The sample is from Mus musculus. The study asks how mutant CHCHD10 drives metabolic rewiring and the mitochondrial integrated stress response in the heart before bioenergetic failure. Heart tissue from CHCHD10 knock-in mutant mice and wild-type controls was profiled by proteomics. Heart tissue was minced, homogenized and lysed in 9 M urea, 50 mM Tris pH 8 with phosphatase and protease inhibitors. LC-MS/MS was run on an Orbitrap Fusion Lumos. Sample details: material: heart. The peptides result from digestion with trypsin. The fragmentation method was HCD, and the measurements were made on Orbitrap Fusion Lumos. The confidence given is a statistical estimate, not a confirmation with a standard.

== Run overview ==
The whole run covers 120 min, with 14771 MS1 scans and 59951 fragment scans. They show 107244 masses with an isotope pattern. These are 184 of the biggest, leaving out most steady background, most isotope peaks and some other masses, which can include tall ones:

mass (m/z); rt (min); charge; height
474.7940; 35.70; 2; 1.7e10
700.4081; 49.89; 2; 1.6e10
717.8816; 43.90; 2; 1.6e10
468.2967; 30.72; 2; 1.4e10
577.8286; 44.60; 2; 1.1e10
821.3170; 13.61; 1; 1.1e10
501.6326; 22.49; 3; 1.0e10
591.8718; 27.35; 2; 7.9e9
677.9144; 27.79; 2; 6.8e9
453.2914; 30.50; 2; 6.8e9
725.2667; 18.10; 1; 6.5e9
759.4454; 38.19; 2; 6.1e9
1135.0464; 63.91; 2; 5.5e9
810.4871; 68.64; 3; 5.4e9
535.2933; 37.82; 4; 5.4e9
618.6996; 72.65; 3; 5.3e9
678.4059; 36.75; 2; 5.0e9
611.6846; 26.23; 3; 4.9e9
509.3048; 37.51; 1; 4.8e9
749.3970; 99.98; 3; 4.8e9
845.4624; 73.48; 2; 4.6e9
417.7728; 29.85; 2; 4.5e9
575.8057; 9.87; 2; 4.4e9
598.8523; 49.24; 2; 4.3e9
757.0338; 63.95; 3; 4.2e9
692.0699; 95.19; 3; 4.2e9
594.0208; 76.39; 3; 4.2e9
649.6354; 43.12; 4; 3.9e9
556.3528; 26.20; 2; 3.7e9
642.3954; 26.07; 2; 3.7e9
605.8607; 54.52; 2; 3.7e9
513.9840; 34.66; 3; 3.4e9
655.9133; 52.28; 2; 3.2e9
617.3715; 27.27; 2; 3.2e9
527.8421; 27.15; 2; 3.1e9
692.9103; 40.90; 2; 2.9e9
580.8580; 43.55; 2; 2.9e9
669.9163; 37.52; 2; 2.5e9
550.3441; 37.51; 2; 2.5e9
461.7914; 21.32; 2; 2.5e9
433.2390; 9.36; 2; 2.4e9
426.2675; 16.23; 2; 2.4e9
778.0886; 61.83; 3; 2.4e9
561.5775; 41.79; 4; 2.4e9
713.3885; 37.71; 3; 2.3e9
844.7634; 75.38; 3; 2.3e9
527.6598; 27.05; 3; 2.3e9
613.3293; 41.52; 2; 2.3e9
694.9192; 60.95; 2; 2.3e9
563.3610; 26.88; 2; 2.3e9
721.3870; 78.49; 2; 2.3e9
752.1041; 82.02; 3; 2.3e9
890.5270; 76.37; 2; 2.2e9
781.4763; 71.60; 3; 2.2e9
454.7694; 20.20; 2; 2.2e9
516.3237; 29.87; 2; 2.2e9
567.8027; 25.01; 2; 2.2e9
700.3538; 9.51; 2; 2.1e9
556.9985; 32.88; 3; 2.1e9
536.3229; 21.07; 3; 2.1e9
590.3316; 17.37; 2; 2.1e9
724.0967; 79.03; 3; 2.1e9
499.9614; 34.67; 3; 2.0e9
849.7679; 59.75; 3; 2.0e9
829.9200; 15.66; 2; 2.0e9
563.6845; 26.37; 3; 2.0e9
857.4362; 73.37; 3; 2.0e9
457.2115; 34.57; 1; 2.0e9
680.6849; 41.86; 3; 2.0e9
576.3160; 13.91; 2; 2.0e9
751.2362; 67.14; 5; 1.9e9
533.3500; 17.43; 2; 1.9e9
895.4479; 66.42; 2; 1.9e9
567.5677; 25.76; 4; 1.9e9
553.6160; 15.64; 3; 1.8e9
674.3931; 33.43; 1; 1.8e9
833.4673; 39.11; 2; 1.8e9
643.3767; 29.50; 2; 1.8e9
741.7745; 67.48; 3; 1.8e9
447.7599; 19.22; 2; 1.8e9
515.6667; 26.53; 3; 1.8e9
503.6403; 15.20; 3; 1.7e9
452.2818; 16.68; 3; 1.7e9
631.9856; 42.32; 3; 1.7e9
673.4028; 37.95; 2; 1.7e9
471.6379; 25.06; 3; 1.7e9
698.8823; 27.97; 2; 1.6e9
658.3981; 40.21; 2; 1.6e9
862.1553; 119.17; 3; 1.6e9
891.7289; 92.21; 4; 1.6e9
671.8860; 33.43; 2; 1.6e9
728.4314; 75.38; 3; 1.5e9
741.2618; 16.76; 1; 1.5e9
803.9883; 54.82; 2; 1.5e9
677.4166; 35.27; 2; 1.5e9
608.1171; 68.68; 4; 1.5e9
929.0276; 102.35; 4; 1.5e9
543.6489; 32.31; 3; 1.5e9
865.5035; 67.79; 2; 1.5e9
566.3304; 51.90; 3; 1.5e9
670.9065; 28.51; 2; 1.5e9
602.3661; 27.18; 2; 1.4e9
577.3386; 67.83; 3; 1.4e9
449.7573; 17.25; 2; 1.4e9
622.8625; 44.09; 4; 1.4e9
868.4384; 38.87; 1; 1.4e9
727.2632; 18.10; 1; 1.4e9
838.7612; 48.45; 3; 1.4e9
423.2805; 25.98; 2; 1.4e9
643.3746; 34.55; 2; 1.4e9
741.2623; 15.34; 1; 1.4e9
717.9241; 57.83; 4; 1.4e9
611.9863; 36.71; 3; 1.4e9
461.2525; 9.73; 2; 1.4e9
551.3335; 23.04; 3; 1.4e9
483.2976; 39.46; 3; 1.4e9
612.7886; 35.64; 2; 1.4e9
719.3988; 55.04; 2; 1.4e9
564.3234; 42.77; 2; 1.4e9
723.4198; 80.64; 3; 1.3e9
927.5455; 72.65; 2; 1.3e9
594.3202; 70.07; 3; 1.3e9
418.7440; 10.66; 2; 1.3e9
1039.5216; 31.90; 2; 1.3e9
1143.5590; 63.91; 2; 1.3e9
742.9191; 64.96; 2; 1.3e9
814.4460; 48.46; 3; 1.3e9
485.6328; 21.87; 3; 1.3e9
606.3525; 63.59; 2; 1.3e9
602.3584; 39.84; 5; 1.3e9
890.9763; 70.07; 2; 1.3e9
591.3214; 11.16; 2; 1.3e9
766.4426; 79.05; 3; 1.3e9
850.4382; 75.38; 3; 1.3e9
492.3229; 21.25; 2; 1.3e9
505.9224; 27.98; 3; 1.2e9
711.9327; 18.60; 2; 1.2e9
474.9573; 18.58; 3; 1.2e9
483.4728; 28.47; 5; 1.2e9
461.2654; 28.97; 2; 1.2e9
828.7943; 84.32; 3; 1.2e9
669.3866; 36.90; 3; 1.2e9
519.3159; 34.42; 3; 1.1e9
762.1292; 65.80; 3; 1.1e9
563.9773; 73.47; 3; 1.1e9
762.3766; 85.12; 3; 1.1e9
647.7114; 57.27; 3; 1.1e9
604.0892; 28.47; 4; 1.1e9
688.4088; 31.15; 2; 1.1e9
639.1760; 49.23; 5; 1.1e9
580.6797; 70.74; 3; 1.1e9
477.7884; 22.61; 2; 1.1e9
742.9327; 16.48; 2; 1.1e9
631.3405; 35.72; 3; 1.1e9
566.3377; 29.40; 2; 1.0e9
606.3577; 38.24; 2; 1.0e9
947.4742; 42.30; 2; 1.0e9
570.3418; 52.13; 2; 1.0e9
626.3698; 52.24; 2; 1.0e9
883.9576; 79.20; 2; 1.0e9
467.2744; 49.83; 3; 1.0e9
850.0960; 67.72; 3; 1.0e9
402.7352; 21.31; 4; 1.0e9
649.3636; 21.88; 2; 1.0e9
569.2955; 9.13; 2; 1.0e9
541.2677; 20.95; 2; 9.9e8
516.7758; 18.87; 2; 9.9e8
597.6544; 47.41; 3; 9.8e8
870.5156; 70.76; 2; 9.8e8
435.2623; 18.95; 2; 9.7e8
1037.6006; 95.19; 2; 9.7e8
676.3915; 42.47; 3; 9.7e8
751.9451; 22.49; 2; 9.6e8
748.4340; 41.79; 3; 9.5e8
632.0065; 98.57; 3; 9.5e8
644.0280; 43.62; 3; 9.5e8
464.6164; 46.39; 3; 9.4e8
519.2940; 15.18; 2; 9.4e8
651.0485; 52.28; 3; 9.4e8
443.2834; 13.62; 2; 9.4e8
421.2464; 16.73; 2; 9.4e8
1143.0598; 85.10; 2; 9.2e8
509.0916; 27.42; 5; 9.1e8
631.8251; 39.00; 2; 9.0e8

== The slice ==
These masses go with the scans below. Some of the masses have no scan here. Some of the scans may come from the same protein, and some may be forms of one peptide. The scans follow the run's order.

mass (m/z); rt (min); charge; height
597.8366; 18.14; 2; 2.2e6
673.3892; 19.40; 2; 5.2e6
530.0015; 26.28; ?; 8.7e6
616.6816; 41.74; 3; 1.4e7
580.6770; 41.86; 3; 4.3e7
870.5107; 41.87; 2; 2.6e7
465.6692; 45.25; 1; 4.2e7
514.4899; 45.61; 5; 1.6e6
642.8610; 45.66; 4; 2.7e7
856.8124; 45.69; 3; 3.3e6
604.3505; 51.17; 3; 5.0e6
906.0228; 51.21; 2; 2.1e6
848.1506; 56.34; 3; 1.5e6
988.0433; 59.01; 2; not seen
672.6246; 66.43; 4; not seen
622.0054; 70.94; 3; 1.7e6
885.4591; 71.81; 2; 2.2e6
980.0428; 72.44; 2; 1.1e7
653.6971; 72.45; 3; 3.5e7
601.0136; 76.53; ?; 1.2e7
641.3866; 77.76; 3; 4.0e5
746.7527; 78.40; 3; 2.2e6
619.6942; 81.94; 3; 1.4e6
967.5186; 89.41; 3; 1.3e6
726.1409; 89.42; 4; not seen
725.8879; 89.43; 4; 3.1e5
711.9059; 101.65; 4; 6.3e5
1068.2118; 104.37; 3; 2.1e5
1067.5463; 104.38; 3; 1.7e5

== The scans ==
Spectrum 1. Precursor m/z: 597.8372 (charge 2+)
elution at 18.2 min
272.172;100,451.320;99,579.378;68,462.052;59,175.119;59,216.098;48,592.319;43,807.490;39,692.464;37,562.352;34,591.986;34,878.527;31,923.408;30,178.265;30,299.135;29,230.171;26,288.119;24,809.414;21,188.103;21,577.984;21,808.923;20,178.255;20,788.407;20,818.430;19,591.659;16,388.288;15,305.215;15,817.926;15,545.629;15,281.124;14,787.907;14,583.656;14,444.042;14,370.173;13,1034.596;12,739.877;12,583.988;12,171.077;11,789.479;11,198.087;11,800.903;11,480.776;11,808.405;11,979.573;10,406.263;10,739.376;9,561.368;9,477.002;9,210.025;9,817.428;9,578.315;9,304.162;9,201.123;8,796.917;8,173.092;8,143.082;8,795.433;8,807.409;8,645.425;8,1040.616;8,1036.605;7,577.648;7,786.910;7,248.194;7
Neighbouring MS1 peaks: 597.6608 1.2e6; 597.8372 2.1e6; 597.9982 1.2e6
Putative peptide: NTTADLQK(+304.21) - 99%
Protein: Hepatoma-derived growth factor-related protein 3 (Hdgfl3, Q9JMG7)
Fragment matches: 451.320 is y1; 579.378 is y2; 216.098 is b2; 807.490 is y4; 692.464 is y3; 562.352 is y2-NH3; 878.527 is y5; 299.135 is b3-H2O; 288.119 is int. TAD; 188.103 is a2; 305.215 is whole tag; 370.173 is b4-H2O; 789.479 is y4-H2O; 198.087 is b2-H2O; 979.573 is y6; 561.368 is y2-H2O

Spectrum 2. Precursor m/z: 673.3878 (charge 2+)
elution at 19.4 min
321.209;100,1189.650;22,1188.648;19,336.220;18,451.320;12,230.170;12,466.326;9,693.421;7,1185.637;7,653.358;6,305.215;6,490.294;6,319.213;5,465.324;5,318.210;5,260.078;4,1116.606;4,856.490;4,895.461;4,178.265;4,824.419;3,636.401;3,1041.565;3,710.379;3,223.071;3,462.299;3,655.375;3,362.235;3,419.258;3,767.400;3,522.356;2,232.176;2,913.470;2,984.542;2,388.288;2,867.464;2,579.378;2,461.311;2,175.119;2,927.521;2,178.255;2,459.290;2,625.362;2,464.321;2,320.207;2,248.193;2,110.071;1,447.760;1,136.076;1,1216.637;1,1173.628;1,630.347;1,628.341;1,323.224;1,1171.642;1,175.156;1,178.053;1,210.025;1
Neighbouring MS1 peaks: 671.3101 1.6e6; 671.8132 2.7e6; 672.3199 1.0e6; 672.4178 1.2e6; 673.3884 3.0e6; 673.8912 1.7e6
Putative peptide: (+304.21)-GGAYGGGAK(+304.21) - 99%
Protein: Presequence protease, mitochondrial (Pitrm1, Q8K411)
Fragment matches: 451.320 is y1; 693.421 is y5; 653.358 is b4; 305.215 is whole tag; 490.294 is b3; 856.490 is y6; 895.461 is b8; 824.419 is b7; 636.401 is y4; 710.379 is b5; 462.299 is a3; 362.235 is b1; 419.258 is b2; 767.400 is b6; 522.356 is y2; 984.542 is y8; 867.464 is a8; 579.378 is y3; 927.521 is y7; 625.362 is a4; 136.076 is imm Y

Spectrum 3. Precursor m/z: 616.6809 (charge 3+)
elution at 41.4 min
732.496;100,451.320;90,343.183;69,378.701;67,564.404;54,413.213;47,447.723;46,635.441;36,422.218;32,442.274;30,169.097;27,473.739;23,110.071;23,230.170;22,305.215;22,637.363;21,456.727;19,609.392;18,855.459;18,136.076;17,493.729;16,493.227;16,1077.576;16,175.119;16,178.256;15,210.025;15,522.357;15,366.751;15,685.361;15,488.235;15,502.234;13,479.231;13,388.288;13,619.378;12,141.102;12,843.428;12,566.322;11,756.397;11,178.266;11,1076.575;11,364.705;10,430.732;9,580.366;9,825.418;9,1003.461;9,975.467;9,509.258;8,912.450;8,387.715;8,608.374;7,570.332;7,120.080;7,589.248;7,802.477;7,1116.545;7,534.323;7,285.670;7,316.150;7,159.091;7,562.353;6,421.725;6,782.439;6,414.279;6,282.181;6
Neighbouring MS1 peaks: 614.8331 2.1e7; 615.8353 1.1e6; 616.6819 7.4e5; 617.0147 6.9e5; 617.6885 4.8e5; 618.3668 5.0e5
Putative peptide: (+304.21)-HQDASC(+57.02)LPALK(+304.21) - 99%
Protein: Presequence protease, mitochondrial (Pitrm1, Q8K411)
Fragment matches: 732.496 is y4; 451.320 is y1; 343.183 is b3 2+; 378.701 is b4 2+; 564.404 is y2; 413.213 is b5-H2O 2+; 635.441 is y3; 422.218 is b5 2+; 442.274 is b1; 169.097 is int. PA; 110.071 is imm H; 305.215 is whole tag; 493.729 is b6-H2O 2+ isotope; 493.227 is b6-H2O 2+; 366.751 is y4 2+; 685.361 is b3; 502.234 is b6 2+; 141.102 is int. PA-CO; 843.428 is b5; 756.397 is b4; 825.418 is b5-H2O; 1003.461 is b6; 975.467 is a6; 570.332 is b2; 1116.545 is b7; 285.670 is b2 2+; 414.279 is a1; 282.181 is int. LPA

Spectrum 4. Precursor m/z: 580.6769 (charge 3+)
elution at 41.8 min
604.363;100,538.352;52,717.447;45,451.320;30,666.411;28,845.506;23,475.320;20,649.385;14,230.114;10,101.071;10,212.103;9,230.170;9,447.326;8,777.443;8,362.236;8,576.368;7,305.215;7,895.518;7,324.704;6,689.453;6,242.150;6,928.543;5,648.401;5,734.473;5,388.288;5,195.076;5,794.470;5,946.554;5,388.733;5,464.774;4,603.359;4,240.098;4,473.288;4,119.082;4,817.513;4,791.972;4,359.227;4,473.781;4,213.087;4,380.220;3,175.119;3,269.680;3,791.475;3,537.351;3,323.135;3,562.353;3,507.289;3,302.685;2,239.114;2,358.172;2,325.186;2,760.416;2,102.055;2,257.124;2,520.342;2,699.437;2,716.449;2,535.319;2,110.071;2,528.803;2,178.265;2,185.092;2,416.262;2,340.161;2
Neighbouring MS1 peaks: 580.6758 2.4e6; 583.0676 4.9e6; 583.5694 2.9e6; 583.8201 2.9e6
Putative peptide: (+304.21)-GLELQTQQSK(+304.21) - 99%
Protein: Presequence protease, mitochondrial (Pitrm1, Q8K411)
Fragment matches: 604.363 is b3; 538.352 is y2; 717.447 is b4; 451.320 is y1; 666.411 is y3; 845.506 is b5; 475.320 is b2; 649.385 is y3-NH3; 230.114 is int. QT; 101.071 is imm Q; 212.103 is int. QT-H2O; 447.326 is a2; 777.443 is y4-NH3; 362.236 is b1; 576.368 is a3; 305.215 is whole tag; 895.518 is y5; 324.704 is y3-H2O 2+; 689.453 is a4; 242.150 is int. LQ; 928.543 is b6-H2O; 648.401 is y3-H2O; 794.470 is y4; 946.554 is b6; 388.733 is y4-H2O 2+; 817.513 is a5; 269.680 is y2 2+; 358.172 is int. QTQ; 102.055 is imm E; 257.124 is int. QQ; 520.342 is y2-H2O; 699.437 is b4-H2O; 340.161 is int. QTQ-H2O

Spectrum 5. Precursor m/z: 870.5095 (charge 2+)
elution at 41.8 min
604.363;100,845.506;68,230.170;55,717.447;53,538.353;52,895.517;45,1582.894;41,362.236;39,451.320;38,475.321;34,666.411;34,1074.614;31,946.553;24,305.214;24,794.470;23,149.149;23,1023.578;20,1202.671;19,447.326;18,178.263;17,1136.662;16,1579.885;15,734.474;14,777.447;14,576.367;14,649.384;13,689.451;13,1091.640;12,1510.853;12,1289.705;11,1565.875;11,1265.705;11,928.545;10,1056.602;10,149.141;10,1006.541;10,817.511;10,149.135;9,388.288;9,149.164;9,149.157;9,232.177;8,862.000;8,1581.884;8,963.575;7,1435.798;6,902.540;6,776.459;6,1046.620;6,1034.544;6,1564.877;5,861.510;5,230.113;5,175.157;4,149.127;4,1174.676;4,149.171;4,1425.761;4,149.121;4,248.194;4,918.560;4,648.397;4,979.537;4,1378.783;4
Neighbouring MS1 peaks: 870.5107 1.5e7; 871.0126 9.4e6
The same neutral mass as scan 4, in a different charge state and at about the same time. Recurring here: scan 4's b4, b5, b6, y1, y2, y3, y4 and y5.
Putative peptide: (+304.21)-GLELQTQQSK(+304.21) - 99%
Protein: Presequence protease, mitochondrial (Pitrm1, Q8K411)
Fragment matches: 604.363 is b3; 845.506 is b5; 717.447 is b4; 538.353 is y2; 895.517 is y5; 362.236 is b1; 451.320 is y1; 475.321 is b2; 666.411 is y3; 1074.614 is b7; 946.553 is b6; 305.214 is whole tag; 794.470 is y4; 1023.578 is y6; 1202.671 is b8; 447.326 is a2; 1136.662 is y7; 777.447 is y4-NH3; 576.367 is a3; 649.384 is y3-NH3; 689.451 is a4; 1289.705 is b9; 1265.705 is y8; 928.545 is b6-H2O; 1056.602 is b7-H2O; 1006.541 is y6-NH3; 817.511 is a5; 862.000 is precursor-NH3 2+; 776.459 is y4-H2O; 1046.620 is a7; 861.510 is precursor-H2O 2+; 230.113 is int. QT; 1174.676 is a8; 918.560 is a6; 648.397 is y3-H2O; 1378.783 is y9

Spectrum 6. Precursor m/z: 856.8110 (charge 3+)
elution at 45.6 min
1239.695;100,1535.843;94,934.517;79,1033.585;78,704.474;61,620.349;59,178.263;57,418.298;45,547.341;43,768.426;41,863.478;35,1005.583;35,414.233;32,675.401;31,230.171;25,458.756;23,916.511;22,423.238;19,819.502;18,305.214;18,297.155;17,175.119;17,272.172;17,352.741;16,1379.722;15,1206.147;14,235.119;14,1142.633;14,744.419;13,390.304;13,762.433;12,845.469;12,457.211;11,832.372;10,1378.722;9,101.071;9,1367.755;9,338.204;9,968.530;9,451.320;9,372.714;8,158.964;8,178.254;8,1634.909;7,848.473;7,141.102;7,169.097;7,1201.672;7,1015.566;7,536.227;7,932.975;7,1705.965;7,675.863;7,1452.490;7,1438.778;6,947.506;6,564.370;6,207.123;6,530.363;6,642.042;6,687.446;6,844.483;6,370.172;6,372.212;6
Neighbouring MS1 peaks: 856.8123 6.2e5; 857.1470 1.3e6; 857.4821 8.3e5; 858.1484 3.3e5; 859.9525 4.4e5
Putative peptide: (+304.21)-LEQSTAVPAQPHWDK(+304.21)PR - 99%
Protein: Presequence protease, mitochondrial (Pitrm1, Q8K411)
Fragment matches: 1239.695 is y7; 1535.843 is y10; 934.517 is b6; 1033.585 is b7; 704.474 is y3; 620.349 is y7 2+; 418.298 is b1; 547.341 is b2; 768.426 is y10 2+; 863.478 is b5; 1005.583 is y5; 675.401 is b3; 916.511 is b6-H2O; 819.502 is y4; 305.214 is whole tag; 297.155 is int. PAQ; 175.119 is y1; 272.172 is y2; 352.741 is y3 2+; 235.119 is int. PH; 1142.633 is y6; 744.419 is b4-H2O; 390.304 is a1; 762.433 is b4; 845.469 is b5-H2O; 101.071 is imm Q; 1367.755 is y8; 968.530 is int. PHWDK(+304.21); 1634.909 is y11; 141.102 is int. PA-CO; 169.097 is int. PA; 1201.672 is b9; 1015.566 is b7-H2O; 536.227 is int. PHWD; 932.975 is b14 2+; 675.863 is y8-NH3 2+; 1438.778 is y9; 947.506 is y14 2+; 207.123 is int. PH-CO; 530.363 is int. K(+304.21)P; 687.446 is y3-NH3

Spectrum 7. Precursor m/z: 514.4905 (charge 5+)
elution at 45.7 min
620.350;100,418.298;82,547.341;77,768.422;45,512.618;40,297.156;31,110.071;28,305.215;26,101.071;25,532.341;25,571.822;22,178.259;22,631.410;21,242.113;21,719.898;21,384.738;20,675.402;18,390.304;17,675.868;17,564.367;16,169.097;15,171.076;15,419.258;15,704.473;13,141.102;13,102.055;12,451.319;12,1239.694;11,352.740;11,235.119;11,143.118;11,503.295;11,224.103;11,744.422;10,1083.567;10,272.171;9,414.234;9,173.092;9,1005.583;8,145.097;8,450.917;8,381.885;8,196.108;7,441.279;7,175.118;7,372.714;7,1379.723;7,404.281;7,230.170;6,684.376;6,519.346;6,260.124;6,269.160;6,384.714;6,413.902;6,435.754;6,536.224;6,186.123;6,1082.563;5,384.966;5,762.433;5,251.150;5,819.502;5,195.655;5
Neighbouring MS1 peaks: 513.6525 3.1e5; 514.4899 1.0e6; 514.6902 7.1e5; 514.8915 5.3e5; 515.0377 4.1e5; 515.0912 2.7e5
The same neutral mass as scan 6, at another charge and at about the same time. The peaks in common include scan 6's y2, y3, y3 2+, y4, y5, y7, y7 2+ and y10 2+.
Putative peptide: (+304.21)-LEQSTAVPAQPHWDK(+304.21)PR - 99%
Protein: Presequence protease, mitochondrial (Pitrm1, Q8K411)
Fragment matches: 620.350 is y7 2+; 418.298 is b1; 547.341 is b2; 768.422 is y10 2+; 512.618 is y10 3+; 297.156 is int. PAQ; 110.071 is imm H; 305.215 is whole tag; 101.071 is imm Q; 571.822 is y6 2+; 242.113 is int. STA-H2O; 719.898 is y9 2+; 675.402 is b3; 390.304 is a1; 675.868 is y8-NH3 2+; 169.097 is int. PA; 704.473 is y3; 141.102 is int. PA-CO; 102.055 is imm E; 1239.694 is y7; 352.740 is y3 2+; 235.119 is int. PH; 503.295 is y5 2+; 744.422 is b4-H2O; 272.171 is y2; 414.234 is y7 3+ isotope; 173.092 is int. TA; 1005.583 is y5; 145.097 is int. TA-CO; 175.118 is y1; 684.376 is y8 2+; 519.346 is a2; 260.124 is int. STA; 413.902 is y7 3+; 536.224 is int. PHWD; 762.433 is b4; 819.502 is y4

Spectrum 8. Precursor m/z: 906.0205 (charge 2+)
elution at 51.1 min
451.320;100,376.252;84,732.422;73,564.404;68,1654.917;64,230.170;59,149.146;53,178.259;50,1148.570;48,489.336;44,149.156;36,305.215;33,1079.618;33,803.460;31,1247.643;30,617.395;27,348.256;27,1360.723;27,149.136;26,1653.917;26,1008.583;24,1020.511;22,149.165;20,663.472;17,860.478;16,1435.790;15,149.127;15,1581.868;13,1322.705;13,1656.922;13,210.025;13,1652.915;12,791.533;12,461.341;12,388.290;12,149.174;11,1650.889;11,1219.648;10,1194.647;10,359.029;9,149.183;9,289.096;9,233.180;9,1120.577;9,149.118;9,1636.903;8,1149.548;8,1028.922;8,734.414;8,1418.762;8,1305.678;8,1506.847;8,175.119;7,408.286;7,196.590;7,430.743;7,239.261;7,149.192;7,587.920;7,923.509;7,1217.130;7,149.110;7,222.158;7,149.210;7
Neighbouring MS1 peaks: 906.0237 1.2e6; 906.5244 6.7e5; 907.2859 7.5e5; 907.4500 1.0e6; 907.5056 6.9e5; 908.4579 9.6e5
Putative peptide: (+304.21)-AIQDAGC(+57.02)QVLK(+304.21) - 99%
Protein: Indolethylamine N-methyltransferase (Inmt, P40936)
Fragment matches: 451.320 is y1; 376.252 is b1; 732.422 is b4; 564.404 is y2; 1148.570 is b8; 489.336 is b2; 305.215 is whole tag; 1079.618 is y7; 803.460 is b5; 1247.643 is b9; 617.395 is b3; 348.256 is a1; 1360.723 is b10; 1008.583 is y6; 1020.511 is b7; 663.472 is y3; 860.478 is b6; 1435.790 is y10; 1322.705 is y9; 791.533 is y4; 461.341 is a2; 1219.648 is a9; 1194.647 is y8; 289.096 is int. C(+57.02)Q; 1120.577 is a8; 1418.762 is y10-NH3; 1305.678 is y9-NH3

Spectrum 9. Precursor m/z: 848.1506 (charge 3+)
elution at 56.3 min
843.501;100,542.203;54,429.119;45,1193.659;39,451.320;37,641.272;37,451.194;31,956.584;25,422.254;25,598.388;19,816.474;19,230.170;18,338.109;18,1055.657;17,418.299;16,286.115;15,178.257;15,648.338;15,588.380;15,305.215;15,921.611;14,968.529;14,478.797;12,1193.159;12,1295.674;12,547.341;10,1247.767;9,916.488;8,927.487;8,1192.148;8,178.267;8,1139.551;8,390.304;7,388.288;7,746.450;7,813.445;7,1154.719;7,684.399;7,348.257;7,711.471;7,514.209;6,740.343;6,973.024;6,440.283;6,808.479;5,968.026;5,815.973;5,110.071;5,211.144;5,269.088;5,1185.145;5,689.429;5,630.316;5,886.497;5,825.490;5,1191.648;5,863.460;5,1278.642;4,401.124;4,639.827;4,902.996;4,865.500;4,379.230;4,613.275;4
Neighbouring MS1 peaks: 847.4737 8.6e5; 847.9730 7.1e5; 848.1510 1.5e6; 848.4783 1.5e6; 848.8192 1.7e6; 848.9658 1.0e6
Putative peptide: (+304.21)-LEHENPRDPQTPLIFK(+304.21) - 99%
Protein: Presequence protease, mitochondrial (Pitrm1, Q8K411)
Fragment matches: 451.320 is y1; 598.388 is y2; 418.299 is b1; 648.338 is b8 2+; 305.215 is whole tag; 921.611 is y5; 1295.674 is b8; 547.341 is b2; 1247.767 is y8; 916.488 is b13 2+; 927.487 is b5; 390.304 is a1; 813.445 is b4; 684.399 is b3; 711.471 is y3; 973.024 is b14 2+; 808.479 is y11 2+; 110.071 is imm H; 1278.642 is b8-NH3; 639.827 is b8-NH3 2+; 865.500 is y12 2+

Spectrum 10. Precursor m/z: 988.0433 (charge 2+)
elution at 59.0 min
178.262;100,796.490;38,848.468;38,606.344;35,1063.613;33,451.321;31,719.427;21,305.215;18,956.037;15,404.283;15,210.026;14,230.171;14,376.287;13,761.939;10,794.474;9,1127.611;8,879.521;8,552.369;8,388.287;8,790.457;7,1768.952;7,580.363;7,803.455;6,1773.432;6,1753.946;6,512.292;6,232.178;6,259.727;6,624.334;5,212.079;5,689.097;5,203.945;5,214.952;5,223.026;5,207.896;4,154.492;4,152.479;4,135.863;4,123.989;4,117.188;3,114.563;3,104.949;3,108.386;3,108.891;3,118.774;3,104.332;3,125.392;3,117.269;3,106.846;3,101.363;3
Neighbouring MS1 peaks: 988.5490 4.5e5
Putative peptide: (+304.21)-VSDIEPSM(+15.99)PFTK(+304.21) - 99%
Protein: Presequence protease, mitochondrial (Pitrm1, Q8K411)
Fragment matches: 796.490 is y4; 848.468 is b5; 606.344 is b3; 1063.613 is y7-CH4SO; 451.321 is y1; 719.427 is b4; 305.215 is whole tag; 956.037 is precursor-CH4SO 2+; 404.283 is b1; 376.287 is a1; 1127.611 is y7; 552.369 is y2

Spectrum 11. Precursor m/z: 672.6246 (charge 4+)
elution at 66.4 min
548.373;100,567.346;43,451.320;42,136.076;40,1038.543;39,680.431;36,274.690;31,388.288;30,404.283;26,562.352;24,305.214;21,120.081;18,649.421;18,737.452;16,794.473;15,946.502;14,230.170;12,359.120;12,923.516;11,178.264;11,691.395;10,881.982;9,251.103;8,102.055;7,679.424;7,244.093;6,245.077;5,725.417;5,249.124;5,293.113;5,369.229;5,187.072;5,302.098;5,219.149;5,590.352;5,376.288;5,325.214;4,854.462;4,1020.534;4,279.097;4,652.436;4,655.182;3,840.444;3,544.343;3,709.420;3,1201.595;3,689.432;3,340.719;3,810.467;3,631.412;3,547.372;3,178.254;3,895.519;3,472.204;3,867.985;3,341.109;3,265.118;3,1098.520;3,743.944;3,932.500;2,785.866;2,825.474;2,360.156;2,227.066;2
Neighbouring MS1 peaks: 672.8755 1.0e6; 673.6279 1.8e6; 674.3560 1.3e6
Putative peptide: (+304.21)-VYIGGEDYEK(+304.21)EFTPK(+304.21) - 99%
Protein: Indolethylamine N-methyltransferase (Inmt, P40936)
Fragment matches: 548.373 is y2; 567.346 is b2; 451.320 is y1; 136.076 is imm Y; 1038.543 is b7; 680.431 is b3; 274.690 is y2 2+; 404.283 is b1; 562.352 is int. EK(+304.21); 305.214 is whole tag; 120.081 is imm F; 649.421 is y3; 737.452 is b4; 794.473 is b5; 946.502 is b11 2+; 359.120 is int. GGED; 923.516 is b6; 691.395 is int. EK(+304.21)E; 881.982 is b10 2+; 251.103 is int. DY-CO; 102.055 is imm E; 679.424 is y6 2+; 244.093 is int. GGE; 245.077 is int. ED; 725.417 is int. YEK(+304.21); 249.124 is int. FT; 293.113 is int. YE; 187.072 is int. GE; 302.098 is int. GED; 376.288 is a1; 325.214 is y3 2+; 854.462 is int. YEK(+304.21)E; 1020.534 is b7-H2O; 279.097 is int. DY; 652.436 is a3; 840.444 is int. DYEK(+304.21); 544.343 is int. EK(+304.21)-H2O; 709.420 is int. K(+304.21)EF; 810.467 is int. K(+304.21)EFT; 631.412 is y3-H2O; 895.519 is a6; 265.118 is int. YE-CO; 743.944 is y7 2+; 825.474 is y8 2+; 227.066 is int. ED-H2O

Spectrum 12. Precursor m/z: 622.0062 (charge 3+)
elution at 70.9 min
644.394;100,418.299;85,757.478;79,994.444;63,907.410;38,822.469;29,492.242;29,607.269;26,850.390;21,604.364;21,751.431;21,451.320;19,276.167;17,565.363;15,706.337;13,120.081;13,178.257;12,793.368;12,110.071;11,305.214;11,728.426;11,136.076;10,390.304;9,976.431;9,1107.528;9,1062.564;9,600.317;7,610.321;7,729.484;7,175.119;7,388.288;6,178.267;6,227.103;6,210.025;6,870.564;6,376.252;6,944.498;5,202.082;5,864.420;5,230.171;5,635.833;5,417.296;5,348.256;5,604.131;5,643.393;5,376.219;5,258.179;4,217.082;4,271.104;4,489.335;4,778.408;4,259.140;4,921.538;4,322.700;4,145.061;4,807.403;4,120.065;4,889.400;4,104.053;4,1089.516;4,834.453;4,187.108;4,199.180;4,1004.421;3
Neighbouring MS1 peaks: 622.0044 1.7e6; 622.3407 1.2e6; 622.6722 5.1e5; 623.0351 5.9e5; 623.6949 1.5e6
Putative peptide: (+304.21)-IPELLSGGSVDSETR - 99%
Protein: Leukocyte elastase inhibitor (Serpinb9, O08797)
Fragment matches: 644.394 is b3; 418.299 is b1; 757.478 is b4; 994.444 is y10; 907.410 is y9; 492.242 is y4; 607.269 is y5; 850.390 is y8; 276.167 is y2; 706.337 is y6; 793.368 is y7; 305.214 is whole tag; 390.304 is a1; 976.431 is y10-H2O; 1107.528 is y11; 729.484 is a4; 175.119 is y1; 227.103 is int. PE; 870.564 is b5; 202.082 is int. SGG; 217.082 is int. SE; 259.140 is y2-NH3; 145.061 is int. SG; 889.400 is y9-H2O; 1089.516 is y11-H2O; 187.108 is int. SV

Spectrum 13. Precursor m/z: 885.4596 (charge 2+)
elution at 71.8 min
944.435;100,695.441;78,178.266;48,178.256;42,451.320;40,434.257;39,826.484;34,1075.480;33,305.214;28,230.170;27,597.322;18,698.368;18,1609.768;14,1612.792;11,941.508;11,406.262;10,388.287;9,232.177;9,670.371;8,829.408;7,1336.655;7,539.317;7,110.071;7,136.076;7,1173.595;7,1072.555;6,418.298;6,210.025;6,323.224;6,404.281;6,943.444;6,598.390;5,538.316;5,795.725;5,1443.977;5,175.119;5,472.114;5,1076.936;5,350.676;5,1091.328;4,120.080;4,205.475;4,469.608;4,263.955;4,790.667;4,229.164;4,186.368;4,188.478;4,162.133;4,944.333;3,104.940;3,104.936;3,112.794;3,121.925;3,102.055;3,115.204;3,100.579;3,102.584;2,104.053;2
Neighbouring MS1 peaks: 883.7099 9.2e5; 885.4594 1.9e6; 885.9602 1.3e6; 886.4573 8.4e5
Putative peptide: (+304.21)-EYTMDMPFK(+304.21) - 99%
Protein: Leukocyte elastase inhibitor (Serpinb9, O08797)
Fragment matches: 944.435 is b5; 695.441 is y3; 451.320 is y1; 434.257 is b1; 826.484 is y4; 1075.480 is b6; 305.214 is whole tag; 597.322 is b2; 698.368 is b3; 941.508 is y5; 406.262 is a1; 670.371 is a3; 829.408 is b4; 1336.655 is y8; 136.076 is imm Y; 1173.595 is y7; 1072.555 is y6; 598.390 is y2; 120.080 is imm F; 102.055 is imm E; 104.053 is imm M

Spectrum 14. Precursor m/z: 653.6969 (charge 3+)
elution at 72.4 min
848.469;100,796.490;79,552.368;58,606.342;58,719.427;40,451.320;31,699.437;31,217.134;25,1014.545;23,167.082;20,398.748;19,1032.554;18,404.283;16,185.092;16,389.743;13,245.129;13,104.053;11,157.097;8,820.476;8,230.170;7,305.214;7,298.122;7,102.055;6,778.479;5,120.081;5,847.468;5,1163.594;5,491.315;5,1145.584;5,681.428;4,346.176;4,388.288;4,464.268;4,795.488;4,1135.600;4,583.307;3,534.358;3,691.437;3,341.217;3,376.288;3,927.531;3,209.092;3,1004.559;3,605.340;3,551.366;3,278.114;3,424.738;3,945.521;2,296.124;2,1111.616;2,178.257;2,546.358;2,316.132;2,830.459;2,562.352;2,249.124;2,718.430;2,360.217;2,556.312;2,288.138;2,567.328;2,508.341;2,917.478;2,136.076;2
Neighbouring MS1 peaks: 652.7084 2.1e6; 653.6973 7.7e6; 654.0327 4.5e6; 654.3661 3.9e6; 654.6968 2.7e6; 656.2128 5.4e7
Relative to scan 10, the neutral mass is about 16.00 Da lighter. The peaks in common include scan 10's b1, b3, b4, b5, y1, y2 and y4. Shifted by that mass: that scan's y7 to 1111.616.
Putative peptide: (+304.21)-VSDIEPSMPFTK(+304.21) - 99%
Protein: Presequence protease, mitochondrial (Pitrm1, Q8K411)
Fragment matches: 848.469 is b5; 796.490 is y4; 552.368 is y2; 606.342 is b3; 719.427 is b4; 451.320 is y1; 699.437 is y3; 217.134 is int. PF-CO; 167.082 is int. PS-H2O; 398.748 is y4 2+; 1032.554 is b7; 404.283 is b1; 185.092 is int. PS; 389.743 is y4-H2O 2+; 245.129 is int. PF; 104.053 is imm M; 157.097 is int. PS-CO; 820.476 is a5; 305.214 is whole tag; 298.122 is int. PSM-H2O; 102.055 is imm E; 778.479 is y4-H2O; 120.081 is imm F; 1163.594 is b8; 491.315 is b2; 1145.584 is b8-H2O; 681.428 is y3-H2O; 346.176 is int. PFT; 464.268 is y5 2+; 1135.600 is a8; 534.358 is y2-H2O; 341.217 is y3-H2O 2+; 376.288 is a1; 927.531 is y5; 1004.559 is a7; 945.521 is b6; 1111.616 is y7; 316.132 is int. PSM; 830.459 is b5-H2O; 249.124 is int. FT; 556.312 is y7 2+

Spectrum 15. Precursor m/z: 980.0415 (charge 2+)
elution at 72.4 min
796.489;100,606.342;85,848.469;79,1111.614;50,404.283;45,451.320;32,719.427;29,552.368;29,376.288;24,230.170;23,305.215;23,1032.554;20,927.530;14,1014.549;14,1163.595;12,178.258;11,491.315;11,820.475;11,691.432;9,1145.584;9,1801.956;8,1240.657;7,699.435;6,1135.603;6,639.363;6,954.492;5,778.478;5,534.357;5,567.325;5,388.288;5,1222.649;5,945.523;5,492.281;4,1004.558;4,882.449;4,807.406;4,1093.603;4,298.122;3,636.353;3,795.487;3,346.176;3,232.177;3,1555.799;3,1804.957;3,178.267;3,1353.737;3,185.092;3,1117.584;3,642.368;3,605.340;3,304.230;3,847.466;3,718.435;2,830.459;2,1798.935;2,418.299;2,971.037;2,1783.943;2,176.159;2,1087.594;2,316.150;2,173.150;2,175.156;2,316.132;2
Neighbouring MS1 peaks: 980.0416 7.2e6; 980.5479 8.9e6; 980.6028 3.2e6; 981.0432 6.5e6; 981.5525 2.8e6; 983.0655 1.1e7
Same neutral mass as scan 14, at another charge and at about the same time. The peaks in common include scan 14's b7, b8, y1, y2, y3, y4, y5 and y7.
Putative peptide: (+304.21)-VSDIEPSMPFTK(+304.21) - 99%
Protein: Presequence protease, mitochondrial (Pitrm1, Q8K411)
Fragment matches: 796.489 is y4; 606.342 is b3; 848.469 is b5; 1111.614 is y7; 404.283 is b1; 451.320 is y1; 719.427 is b4; 552.368 is y2; 376.288 is a1; 305.215 is whole tag; 1032.554 is b7; 927.530 is y5; 1163.595 is b8; 491.315 is b2; 820.475 is a5; 691.432 is a4; 1145.584 is b8-H2O; 1240.657 is y8; 699.435 is y3; 1135.603 is a8; 778.478 is y4-H2O; 534.357 is y2-H2O; 1222.649 is y8-H2O; 945.523 is b6; 1004.558 is a7; 1093.603 is y7-H2O; 298.122 is int. PSM-H2O; 346.176 is int. PFT; 1555.799 is y11; 1353.737 is y9; 185.092 is int. PS; 830.459 is b5-H2O; 971.037 is precursor-H2O 2+; 316.150 is int. SDI; 316.132 is int. PSM

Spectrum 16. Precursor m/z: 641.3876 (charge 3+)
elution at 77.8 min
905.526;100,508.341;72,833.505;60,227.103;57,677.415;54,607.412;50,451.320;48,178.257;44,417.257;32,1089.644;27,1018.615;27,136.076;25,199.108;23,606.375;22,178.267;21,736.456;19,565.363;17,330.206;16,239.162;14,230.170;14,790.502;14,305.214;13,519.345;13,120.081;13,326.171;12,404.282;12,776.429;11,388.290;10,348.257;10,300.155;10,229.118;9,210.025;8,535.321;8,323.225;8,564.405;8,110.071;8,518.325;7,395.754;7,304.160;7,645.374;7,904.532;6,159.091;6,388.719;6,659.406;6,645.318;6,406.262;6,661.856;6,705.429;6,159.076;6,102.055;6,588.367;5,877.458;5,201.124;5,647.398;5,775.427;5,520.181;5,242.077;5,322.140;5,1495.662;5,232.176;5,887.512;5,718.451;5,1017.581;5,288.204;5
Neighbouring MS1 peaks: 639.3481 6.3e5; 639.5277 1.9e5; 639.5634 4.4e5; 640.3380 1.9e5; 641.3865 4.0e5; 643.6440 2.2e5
Putative peptide: (+304.21)-TISALDLAPEVGK(+304.21) - 99%
Protein: WD repeat-containing protein 54 (Wdr54, Q9R0D8)
Fragment matches: 905.526 is b6; 508.341 is y2; 833.505 is y5; 227.103 is int. PE; 677.415 is b4; 607.412 is y3; 451.320 is y1; 417.257 is y5 2+; 1089.644 is b8; 1018.615 is b7; 199.108 is int. PE-CO; 606.375 is b3; 736.456 is y4; 790.502 is b5; 305.214 is whole tag; 519.345 is b2; 326.171 is int. PEV; 300.155 is int. ALD; 229.118 is int. LD; 904.532 is y6; 659.406 is b4-H2O; 406.262 is b1; 159.076 is int. SA; 102.055 is imm E; 588.367 is b3-H2O; 201.124 is int. IS; 887.512 is b6-H2O; 718.451 is y4-H2O

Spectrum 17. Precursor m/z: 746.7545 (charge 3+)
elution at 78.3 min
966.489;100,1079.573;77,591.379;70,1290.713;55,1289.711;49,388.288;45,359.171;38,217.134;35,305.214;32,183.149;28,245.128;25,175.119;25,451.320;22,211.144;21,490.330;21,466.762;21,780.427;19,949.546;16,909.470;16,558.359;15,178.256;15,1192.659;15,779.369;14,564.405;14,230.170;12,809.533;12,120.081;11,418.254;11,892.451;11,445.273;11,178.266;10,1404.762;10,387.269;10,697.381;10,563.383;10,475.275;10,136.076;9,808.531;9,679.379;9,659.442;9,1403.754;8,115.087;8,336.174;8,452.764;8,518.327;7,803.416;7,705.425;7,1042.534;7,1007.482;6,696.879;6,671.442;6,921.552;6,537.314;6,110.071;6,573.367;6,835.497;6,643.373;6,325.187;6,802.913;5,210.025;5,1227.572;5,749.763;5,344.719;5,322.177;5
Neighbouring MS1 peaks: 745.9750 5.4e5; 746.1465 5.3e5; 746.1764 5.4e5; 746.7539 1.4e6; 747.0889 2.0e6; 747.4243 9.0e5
Putative peptide: TGK(+304.21)PFNPLLGETYELVR - 99%
Protein: Oxysterol-binding protein-related protein 1 (Osbpl1a, Q91XL9)
Fragment matches: 966.489 is y8; 1079.573 is y9; 591.379 is b3; 1290.713 is y11 isotope; 1289.711 is y11; 359.171 is int. PFN; 217.134 is int. PF-CO; 305.214 is whole tag; 183.149 is int. PL-CO; 245.128 is int. PF; 175.119 is y1; 211.144 is int. PL; 490.330 is int. GK(+304.21); 466.762 is b6-NH3 2+; 780.427 is y6; 949.546 is b6; 909.470 is y7; 1192.659 is y10; 120.081 is imm F; 418.254 is b5 2+; 1404.762 is y12 isotope; 387.269 is y3; 563.383 is a3; 475.275 is b6 2+; 136.076 is imm Y; 679.379 is y5; 1403.754 is y12; 921.552 is a6; 573.367 is b3-H2O; 835.497 is b5; 325.187 is int. NPL; 344.719 is b4 2+

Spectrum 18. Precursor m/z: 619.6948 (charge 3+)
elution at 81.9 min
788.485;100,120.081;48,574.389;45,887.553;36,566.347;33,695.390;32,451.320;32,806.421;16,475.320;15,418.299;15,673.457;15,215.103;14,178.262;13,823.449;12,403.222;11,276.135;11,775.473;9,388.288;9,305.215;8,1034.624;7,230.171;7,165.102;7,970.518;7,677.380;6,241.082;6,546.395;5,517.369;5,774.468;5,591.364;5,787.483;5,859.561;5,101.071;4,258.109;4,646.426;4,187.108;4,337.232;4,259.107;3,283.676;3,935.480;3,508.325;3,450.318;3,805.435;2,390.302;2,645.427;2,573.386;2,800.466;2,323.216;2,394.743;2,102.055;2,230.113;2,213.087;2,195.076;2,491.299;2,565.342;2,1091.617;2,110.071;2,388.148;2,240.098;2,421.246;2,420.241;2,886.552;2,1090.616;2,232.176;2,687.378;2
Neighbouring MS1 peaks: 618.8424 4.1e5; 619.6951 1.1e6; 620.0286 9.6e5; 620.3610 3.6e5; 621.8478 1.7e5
Putative peptide: (+304.21)-LGVVDVFQEDK(+304.21) - 99%
Protein: Leukocyte elastase inhibitor (Serpinb9, O08797)
Fragment matches: 788.485 is b5; 120.081 is imm F; 574.389 is b3; 887.553 is b6; 566.347 is y2; 695.390 is y3; 451.320 is y1; 806.421 is y4-NH3; 475.320 is b2; 418.299 is b1; 673.457 is b4; 215.103 is int. VD; 823.449 is y4; 403.222 is y4-H2O 2+; 276.135 is int. FQ; 305.215 is whole tag; 1034.624 is b7; 970.518 is y5; 677.380 is y3-H2O; 546.395 is a3; 859.561 is a6; 101.071 is imm Q; 258.109 is int. QE; 187.108 is int. VD-CO; 283.676 is y2 2+; 805.435 is y4-H2O; 390.302 is a1; 102.055 is imm E; 230.113 is int. QE-CO; 240.098 is int. QE-H2O

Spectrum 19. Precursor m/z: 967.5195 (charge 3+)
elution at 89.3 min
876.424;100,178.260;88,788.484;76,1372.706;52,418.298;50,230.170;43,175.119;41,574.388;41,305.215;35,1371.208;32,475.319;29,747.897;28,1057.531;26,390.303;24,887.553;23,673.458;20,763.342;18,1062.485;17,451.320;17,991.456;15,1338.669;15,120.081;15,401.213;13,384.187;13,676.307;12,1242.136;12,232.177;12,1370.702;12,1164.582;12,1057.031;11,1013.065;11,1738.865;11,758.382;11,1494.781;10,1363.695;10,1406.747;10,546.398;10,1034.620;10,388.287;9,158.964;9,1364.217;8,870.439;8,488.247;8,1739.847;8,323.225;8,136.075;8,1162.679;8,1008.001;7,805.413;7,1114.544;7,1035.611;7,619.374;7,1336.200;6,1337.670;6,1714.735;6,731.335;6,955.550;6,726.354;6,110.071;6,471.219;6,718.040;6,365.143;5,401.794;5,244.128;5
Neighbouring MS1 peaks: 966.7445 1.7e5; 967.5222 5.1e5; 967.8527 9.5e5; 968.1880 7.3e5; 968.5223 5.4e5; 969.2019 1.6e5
Relative to scan 18, this peptide measures about 1043.47 Da heavier. Recurring here: that scan's b1, b2, b3, b4, b5, b6 and b7. Moved by the same mass, divided by the ion's charge: scan 18's y1 to 1494.781 (y11 here), y2 2+ to 805.413 (y12 2+ here), y3 to 1738.865 (y13 here).
Putative peptide: (+304.21)-LGVVDVFQEDK(+304.21)ADLSGMSPER - 99%
Protein: Leukocyte elastase inhibitor (Serpinb9, O08797)
Fragment matches: 876.424 is y8; 788.484 is b5; 418.298 is b1; 175.119 is y1; 574.388 is b3; 305.215 is whole tag; 475.319 is b2; 747.897 is y11 2+; 1057.531 is y16 2+ isotope; 390.303 is a1; 887.553 is b6; 673.458 is b4; 763.342 is y7; 1062.485 is y10; 991.456 is y9; 120.081 is imm F; 401.213 is y3; 384.187 is y3-NH3; 676.307 is y6; 1242.136 is y20 2+; 1057.031 is y16 2+; 1013.065 is b13 2+; 1738.865 is y13; 1494.781 is y11; 1406.747 is b10; 546.398 is a3; 1034.620 is b7; 488.247 is y4; 1162.679 is b8; 805.413 is y12 2+; 1114.544 is y17 2+; 619.374 is int. DK(+304.21)A; 955.550 is b12 2+; 471.219 is y4-NH3

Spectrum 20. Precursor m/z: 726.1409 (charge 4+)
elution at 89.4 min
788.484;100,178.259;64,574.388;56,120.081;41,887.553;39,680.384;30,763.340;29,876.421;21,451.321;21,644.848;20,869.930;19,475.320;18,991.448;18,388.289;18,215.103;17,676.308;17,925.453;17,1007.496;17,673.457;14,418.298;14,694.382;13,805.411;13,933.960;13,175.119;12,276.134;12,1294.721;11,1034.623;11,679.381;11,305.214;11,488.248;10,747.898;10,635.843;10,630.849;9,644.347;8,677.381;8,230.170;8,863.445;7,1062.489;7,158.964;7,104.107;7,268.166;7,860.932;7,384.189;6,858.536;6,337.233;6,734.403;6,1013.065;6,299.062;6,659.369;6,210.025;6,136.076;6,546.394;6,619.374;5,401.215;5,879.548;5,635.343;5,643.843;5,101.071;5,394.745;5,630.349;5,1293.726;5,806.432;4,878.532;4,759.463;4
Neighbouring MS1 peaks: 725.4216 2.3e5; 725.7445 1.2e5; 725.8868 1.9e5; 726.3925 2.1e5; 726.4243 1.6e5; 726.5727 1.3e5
Putative peptide: (+304.21)-LGVVDVFQEDK(+304.21)ADLSGMSPER picked at isotope +1 - 99%
Protein: Leukocyte elastase inhibitor (Serpinb9, O08797)
Fragment matches: 788.484 is b5; 574.388 is b3; 120.081 is imm F; 887.553 is b6; 763.340 is y7; 876.421 is y8; 869.930 is y13 2+; 475.320 is b2; 991.448 is y9; 215.103 is int. VD; 676.308 is y6; 925.453 is y14-NH3 2+; 1007.496 is y15 2+; 673.457 is b4; 418.298 is b1; 805.411 is y12 2+; 933.960 is y14 2+; 175.119 is y1; 276.134 is int. FQ; 1034.623 is b7; 305.214 is whole tag; 488.248 is y4; 747.898 is y11 2+; 677.381 is int. EDK(+304.21); 1062.489 is y10; 860.932 is y13-H2O 2+; 384.189 is y3-NH3; 734.403 is int. DK(+304.21)AD; 1013.065 is b13 2+; 659.369 is int. EDK(+304.21)-H2O; 546.394 is a3; 619.374 is int. DK(+304.21)A; 401.215 is y3; 101.071 is imm Q

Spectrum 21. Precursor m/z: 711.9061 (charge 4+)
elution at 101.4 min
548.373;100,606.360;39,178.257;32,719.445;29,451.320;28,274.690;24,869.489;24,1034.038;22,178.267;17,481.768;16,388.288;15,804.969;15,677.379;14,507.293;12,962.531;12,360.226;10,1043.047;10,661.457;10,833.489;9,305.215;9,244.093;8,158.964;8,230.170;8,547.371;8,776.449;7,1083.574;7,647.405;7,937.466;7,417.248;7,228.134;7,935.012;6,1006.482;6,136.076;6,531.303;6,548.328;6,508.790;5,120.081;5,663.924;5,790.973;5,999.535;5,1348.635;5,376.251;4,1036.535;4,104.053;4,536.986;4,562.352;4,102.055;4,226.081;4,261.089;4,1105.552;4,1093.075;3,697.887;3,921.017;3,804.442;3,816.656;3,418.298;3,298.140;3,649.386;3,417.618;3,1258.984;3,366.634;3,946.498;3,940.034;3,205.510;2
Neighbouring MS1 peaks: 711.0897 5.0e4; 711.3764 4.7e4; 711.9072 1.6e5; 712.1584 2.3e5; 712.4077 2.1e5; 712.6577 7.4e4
Putative peptide: (+304.21)-AMVLNEVDK(+304.21)EMESVIPK(+304.21) - 99%
Protein: Oxysterol-binding protein-related protein 1 (Osbpl1a, Q91XL9)
Fragment matches: 548.373 is y2; 606.360 is b3; 719.445 is b4; 451.320 is y1; 274.690 is y2 2+; 869.489 is b10 2+; 1034.038 is b13-H2O 2+; 804.969 is b9 2+; 677.379 is int. DK(+304.21)E; 507.293 is b2; 962.531 is b6; 1043.047 is b13 2+; 661.457 is y3; 833.489 is b5; 305.215 is whole tag; 244.093 is int. NE; 776.449 is int. EVDK(+304.21); 1083.574 is b14-H2O 2+; 647.405 is int. VDK(+304.21); 228.134 is int. LN; 935.012 is b11 2+; 999.535 is b12 2+; 376.251 is b1; 104.053 is imm M; 562.352 is int. K(+304.21)E; 102.055 is imm E; 226.081 is int. NE-H2O; 261.089 is int. EM

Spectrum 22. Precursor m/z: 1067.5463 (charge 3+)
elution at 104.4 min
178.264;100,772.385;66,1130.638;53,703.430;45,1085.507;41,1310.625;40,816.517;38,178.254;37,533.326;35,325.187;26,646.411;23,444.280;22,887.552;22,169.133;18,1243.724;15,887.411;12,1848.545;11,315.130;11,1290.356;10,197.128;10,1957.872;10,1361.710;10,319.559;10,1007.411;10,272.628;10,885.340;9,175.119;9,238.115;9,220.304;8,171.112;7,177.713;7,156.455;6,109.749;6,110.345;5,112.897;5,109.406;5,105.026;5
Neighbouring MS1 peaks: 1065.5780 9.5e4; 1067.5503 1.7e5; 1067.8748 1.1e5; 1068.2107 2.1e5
Putative peptide: (+304.21)-LDIGLAAGDIPVQYC(+57.02)PQPTN(+0.98)GMVYFR - 90%
Protein: Presequence protease, mitochondrial (Pitrm1, Q8K411)
Fragment matches: 772.385 is y6; 1130.638 is b9; 703.430 is b4; 1085.507 is y9; 1310.625 is y11; 816.517 is b5; 533.326 is b2; 325.187 is int. PVQ; 646.411 is b3; 887.552 is b6; 169.133 is int. PV-CO; 1243.724 is b10; 887.411 is y7; 315.130 is int. AAGD; 197.128 is int. PV; 175.119 is y1; 171.112 is int. IG

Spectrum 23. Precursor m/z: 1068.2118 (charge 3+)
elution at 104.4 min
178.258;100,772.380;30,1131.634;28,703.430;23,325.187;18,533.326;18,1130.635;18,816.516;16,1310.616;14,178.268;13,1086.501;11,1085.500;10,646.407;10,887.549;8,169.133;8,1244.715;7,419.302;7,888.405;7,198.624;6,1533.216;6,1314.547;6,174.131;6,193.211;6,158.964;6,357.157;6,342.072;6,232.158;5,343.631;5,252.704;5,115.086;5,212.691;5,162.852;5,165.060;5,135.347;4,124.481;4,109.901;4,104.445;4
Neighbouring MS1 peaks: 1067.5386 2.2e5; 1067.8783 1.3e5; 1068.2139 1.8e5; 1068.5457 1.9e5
Putative peptide: (+304.21)-LDIGLAAGDIPVQYC(+57.02)PQPTN(+0.98)GMVYFR picked at isotope +2 - 90%
Protein: Presequence protease, mitochondrial (Pitrm1, Q8K411)
Fragment matches: 772.380 is y6; 1131.634 is b9 isotope; 703.430 is b4; 325.187 is int. PVQ; 533.326 is b2; 1130.635 is b9; 816.516 is b5; 1310.616 is y11; 1086.501 is y9 isotope; 1085.500 is y9; 646.407 is b3; 887.549 is b6

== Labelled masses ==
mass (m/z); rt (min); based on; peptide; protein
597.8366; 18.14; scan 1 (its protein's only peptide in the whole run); NTTADLQK(+304.21); Hdgfl3 (rests on one peptide)
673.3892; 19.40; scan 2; (+304.21)-GGAYGGGAK(+304.21); Pitrm1
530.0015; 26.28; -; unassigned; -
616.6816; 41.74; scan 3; (+304.21)-HQDASC(+57.02)LPALK(+304.21); Pitrm1
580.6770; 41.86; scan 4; (+304.21)-GLELQTQQSK(+304.21); Pitrm1
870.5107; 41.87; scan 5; (+304.21)-GLELQTQQSK(+304.21); Pitrm1
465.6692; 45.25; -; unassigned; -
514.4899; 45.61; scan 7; (+304.21)-LEQSTAVPAQPHWDK(+304.21)PR; Pitrm1
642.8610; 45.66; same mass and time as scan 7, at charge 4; (+304.21)-LEQSTAVPAQPHWDK(+304.21)PR; Pitrm1
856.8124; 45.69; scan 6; (+304.21)-LEQSTAVPAQPHWDK(+304.21)PR; Pitrm1
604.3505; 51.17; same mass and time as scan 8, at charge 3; (+304.21)-AIQDAGC(+57.02)QVLK(+304.21); Inmt
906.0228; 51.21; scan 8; (+304.21)-AIQDAGC(+57.02)QVLK(+304.21); Inmt
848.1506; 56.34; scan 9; (+304.21)-LEHENPRDPQTPLIFK(+304.21); Pitrm1
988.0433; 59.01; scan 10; (+304.21)-VSDIEPSM(+15.99)PFTK(+304.21); Pitrm1
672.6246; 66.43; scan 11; (+304.21)-VYIGGEDYEK(+304.21)EFTPK(+304.21); Inmt
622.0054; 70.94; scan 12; (+304.21)-IPELLSGGSVDSETR; Serpinb9
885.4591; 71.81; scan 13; (+304.21)-EYTMDMPFK(+304.21); Serpinb9
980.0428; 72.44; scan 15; (+304.21)-VSDIEPSMPFTK(+304.21); Pitrm1
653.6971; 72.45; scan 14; (+304.21)-VSDIEPSMPFTK(+304.21); Pitrm1
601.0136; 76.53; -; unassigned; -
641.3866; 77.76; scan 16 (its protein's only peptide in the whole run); (+304.21)-TISALDLAPEVGK(+304.21); Wdr54 (rests on one peptide)
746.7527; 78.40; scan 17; TGK(+304.21)PFNPLLGETYELVR; Osbpl1a
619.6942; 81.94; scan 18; (+304.21)-LGVVDVFQEDK(+304.21); Serpinb9
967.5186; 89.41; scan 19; (+304.21)-LGVVDVFQEDK(+304.21)ADLSGMSPER; Serpinb9
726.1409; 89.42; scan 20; (+304.21)-LGVVDVFQEDK(+304.21)ADLSGMSPER picked at isotope +1; Serpinb9
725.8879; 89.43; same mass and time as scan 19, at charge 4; (+304.21)-LGVVDVFQEDK(+304.21)ADLSGMSPER; Serpinb9
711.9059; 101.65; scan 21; (+304.21)-AMVLNEVDK(+304.21)EMESVIPK(+304.21); Osbpl1a
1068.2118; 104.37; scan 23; (+304.21)-LDIGLAAGDIPVQYC(+57.02)PQPTN(+0.98)GMVYFR picked at isotope +2; Pitrm1
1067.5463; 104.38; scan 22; (+304.21)-LDIGLAAGDIPVQYC(+57.02)PQPTN(+0.98)GMVYFR; Pitrm1

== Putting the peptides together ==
- Scans 2, 3, 4, 5, 6, 7, 9, 10, 14, 15, 22 and 23: 7 peptides of Presequence protease, mitochondrial (Pitrm1, Q8K411). These scans cover residues 184-199, 291-307, 541-599 and 902-910 of its 1036 residues.
- Scans 8 and 11: 2 peptides of Indolethylamine N-methyltransferase (Inmt, P40936). These scans cover residues 5-19 and 225-235 of its 264 residues.
- Scans 12, 13, 18, 19 and 20: 4 peptides of Leukocyte elastase inhibitor (Serpinb9, O08797). These scans cover residues 144-158, 178-186 and 287-307 of its 374 residues.
- Scans 17 and 21: 2 peptides of Oxysterol-binding protein-related protein 1 (Osbpl1a, Q91XL9). These scans cover residues 621-637 and 853-869 of its 950 residues.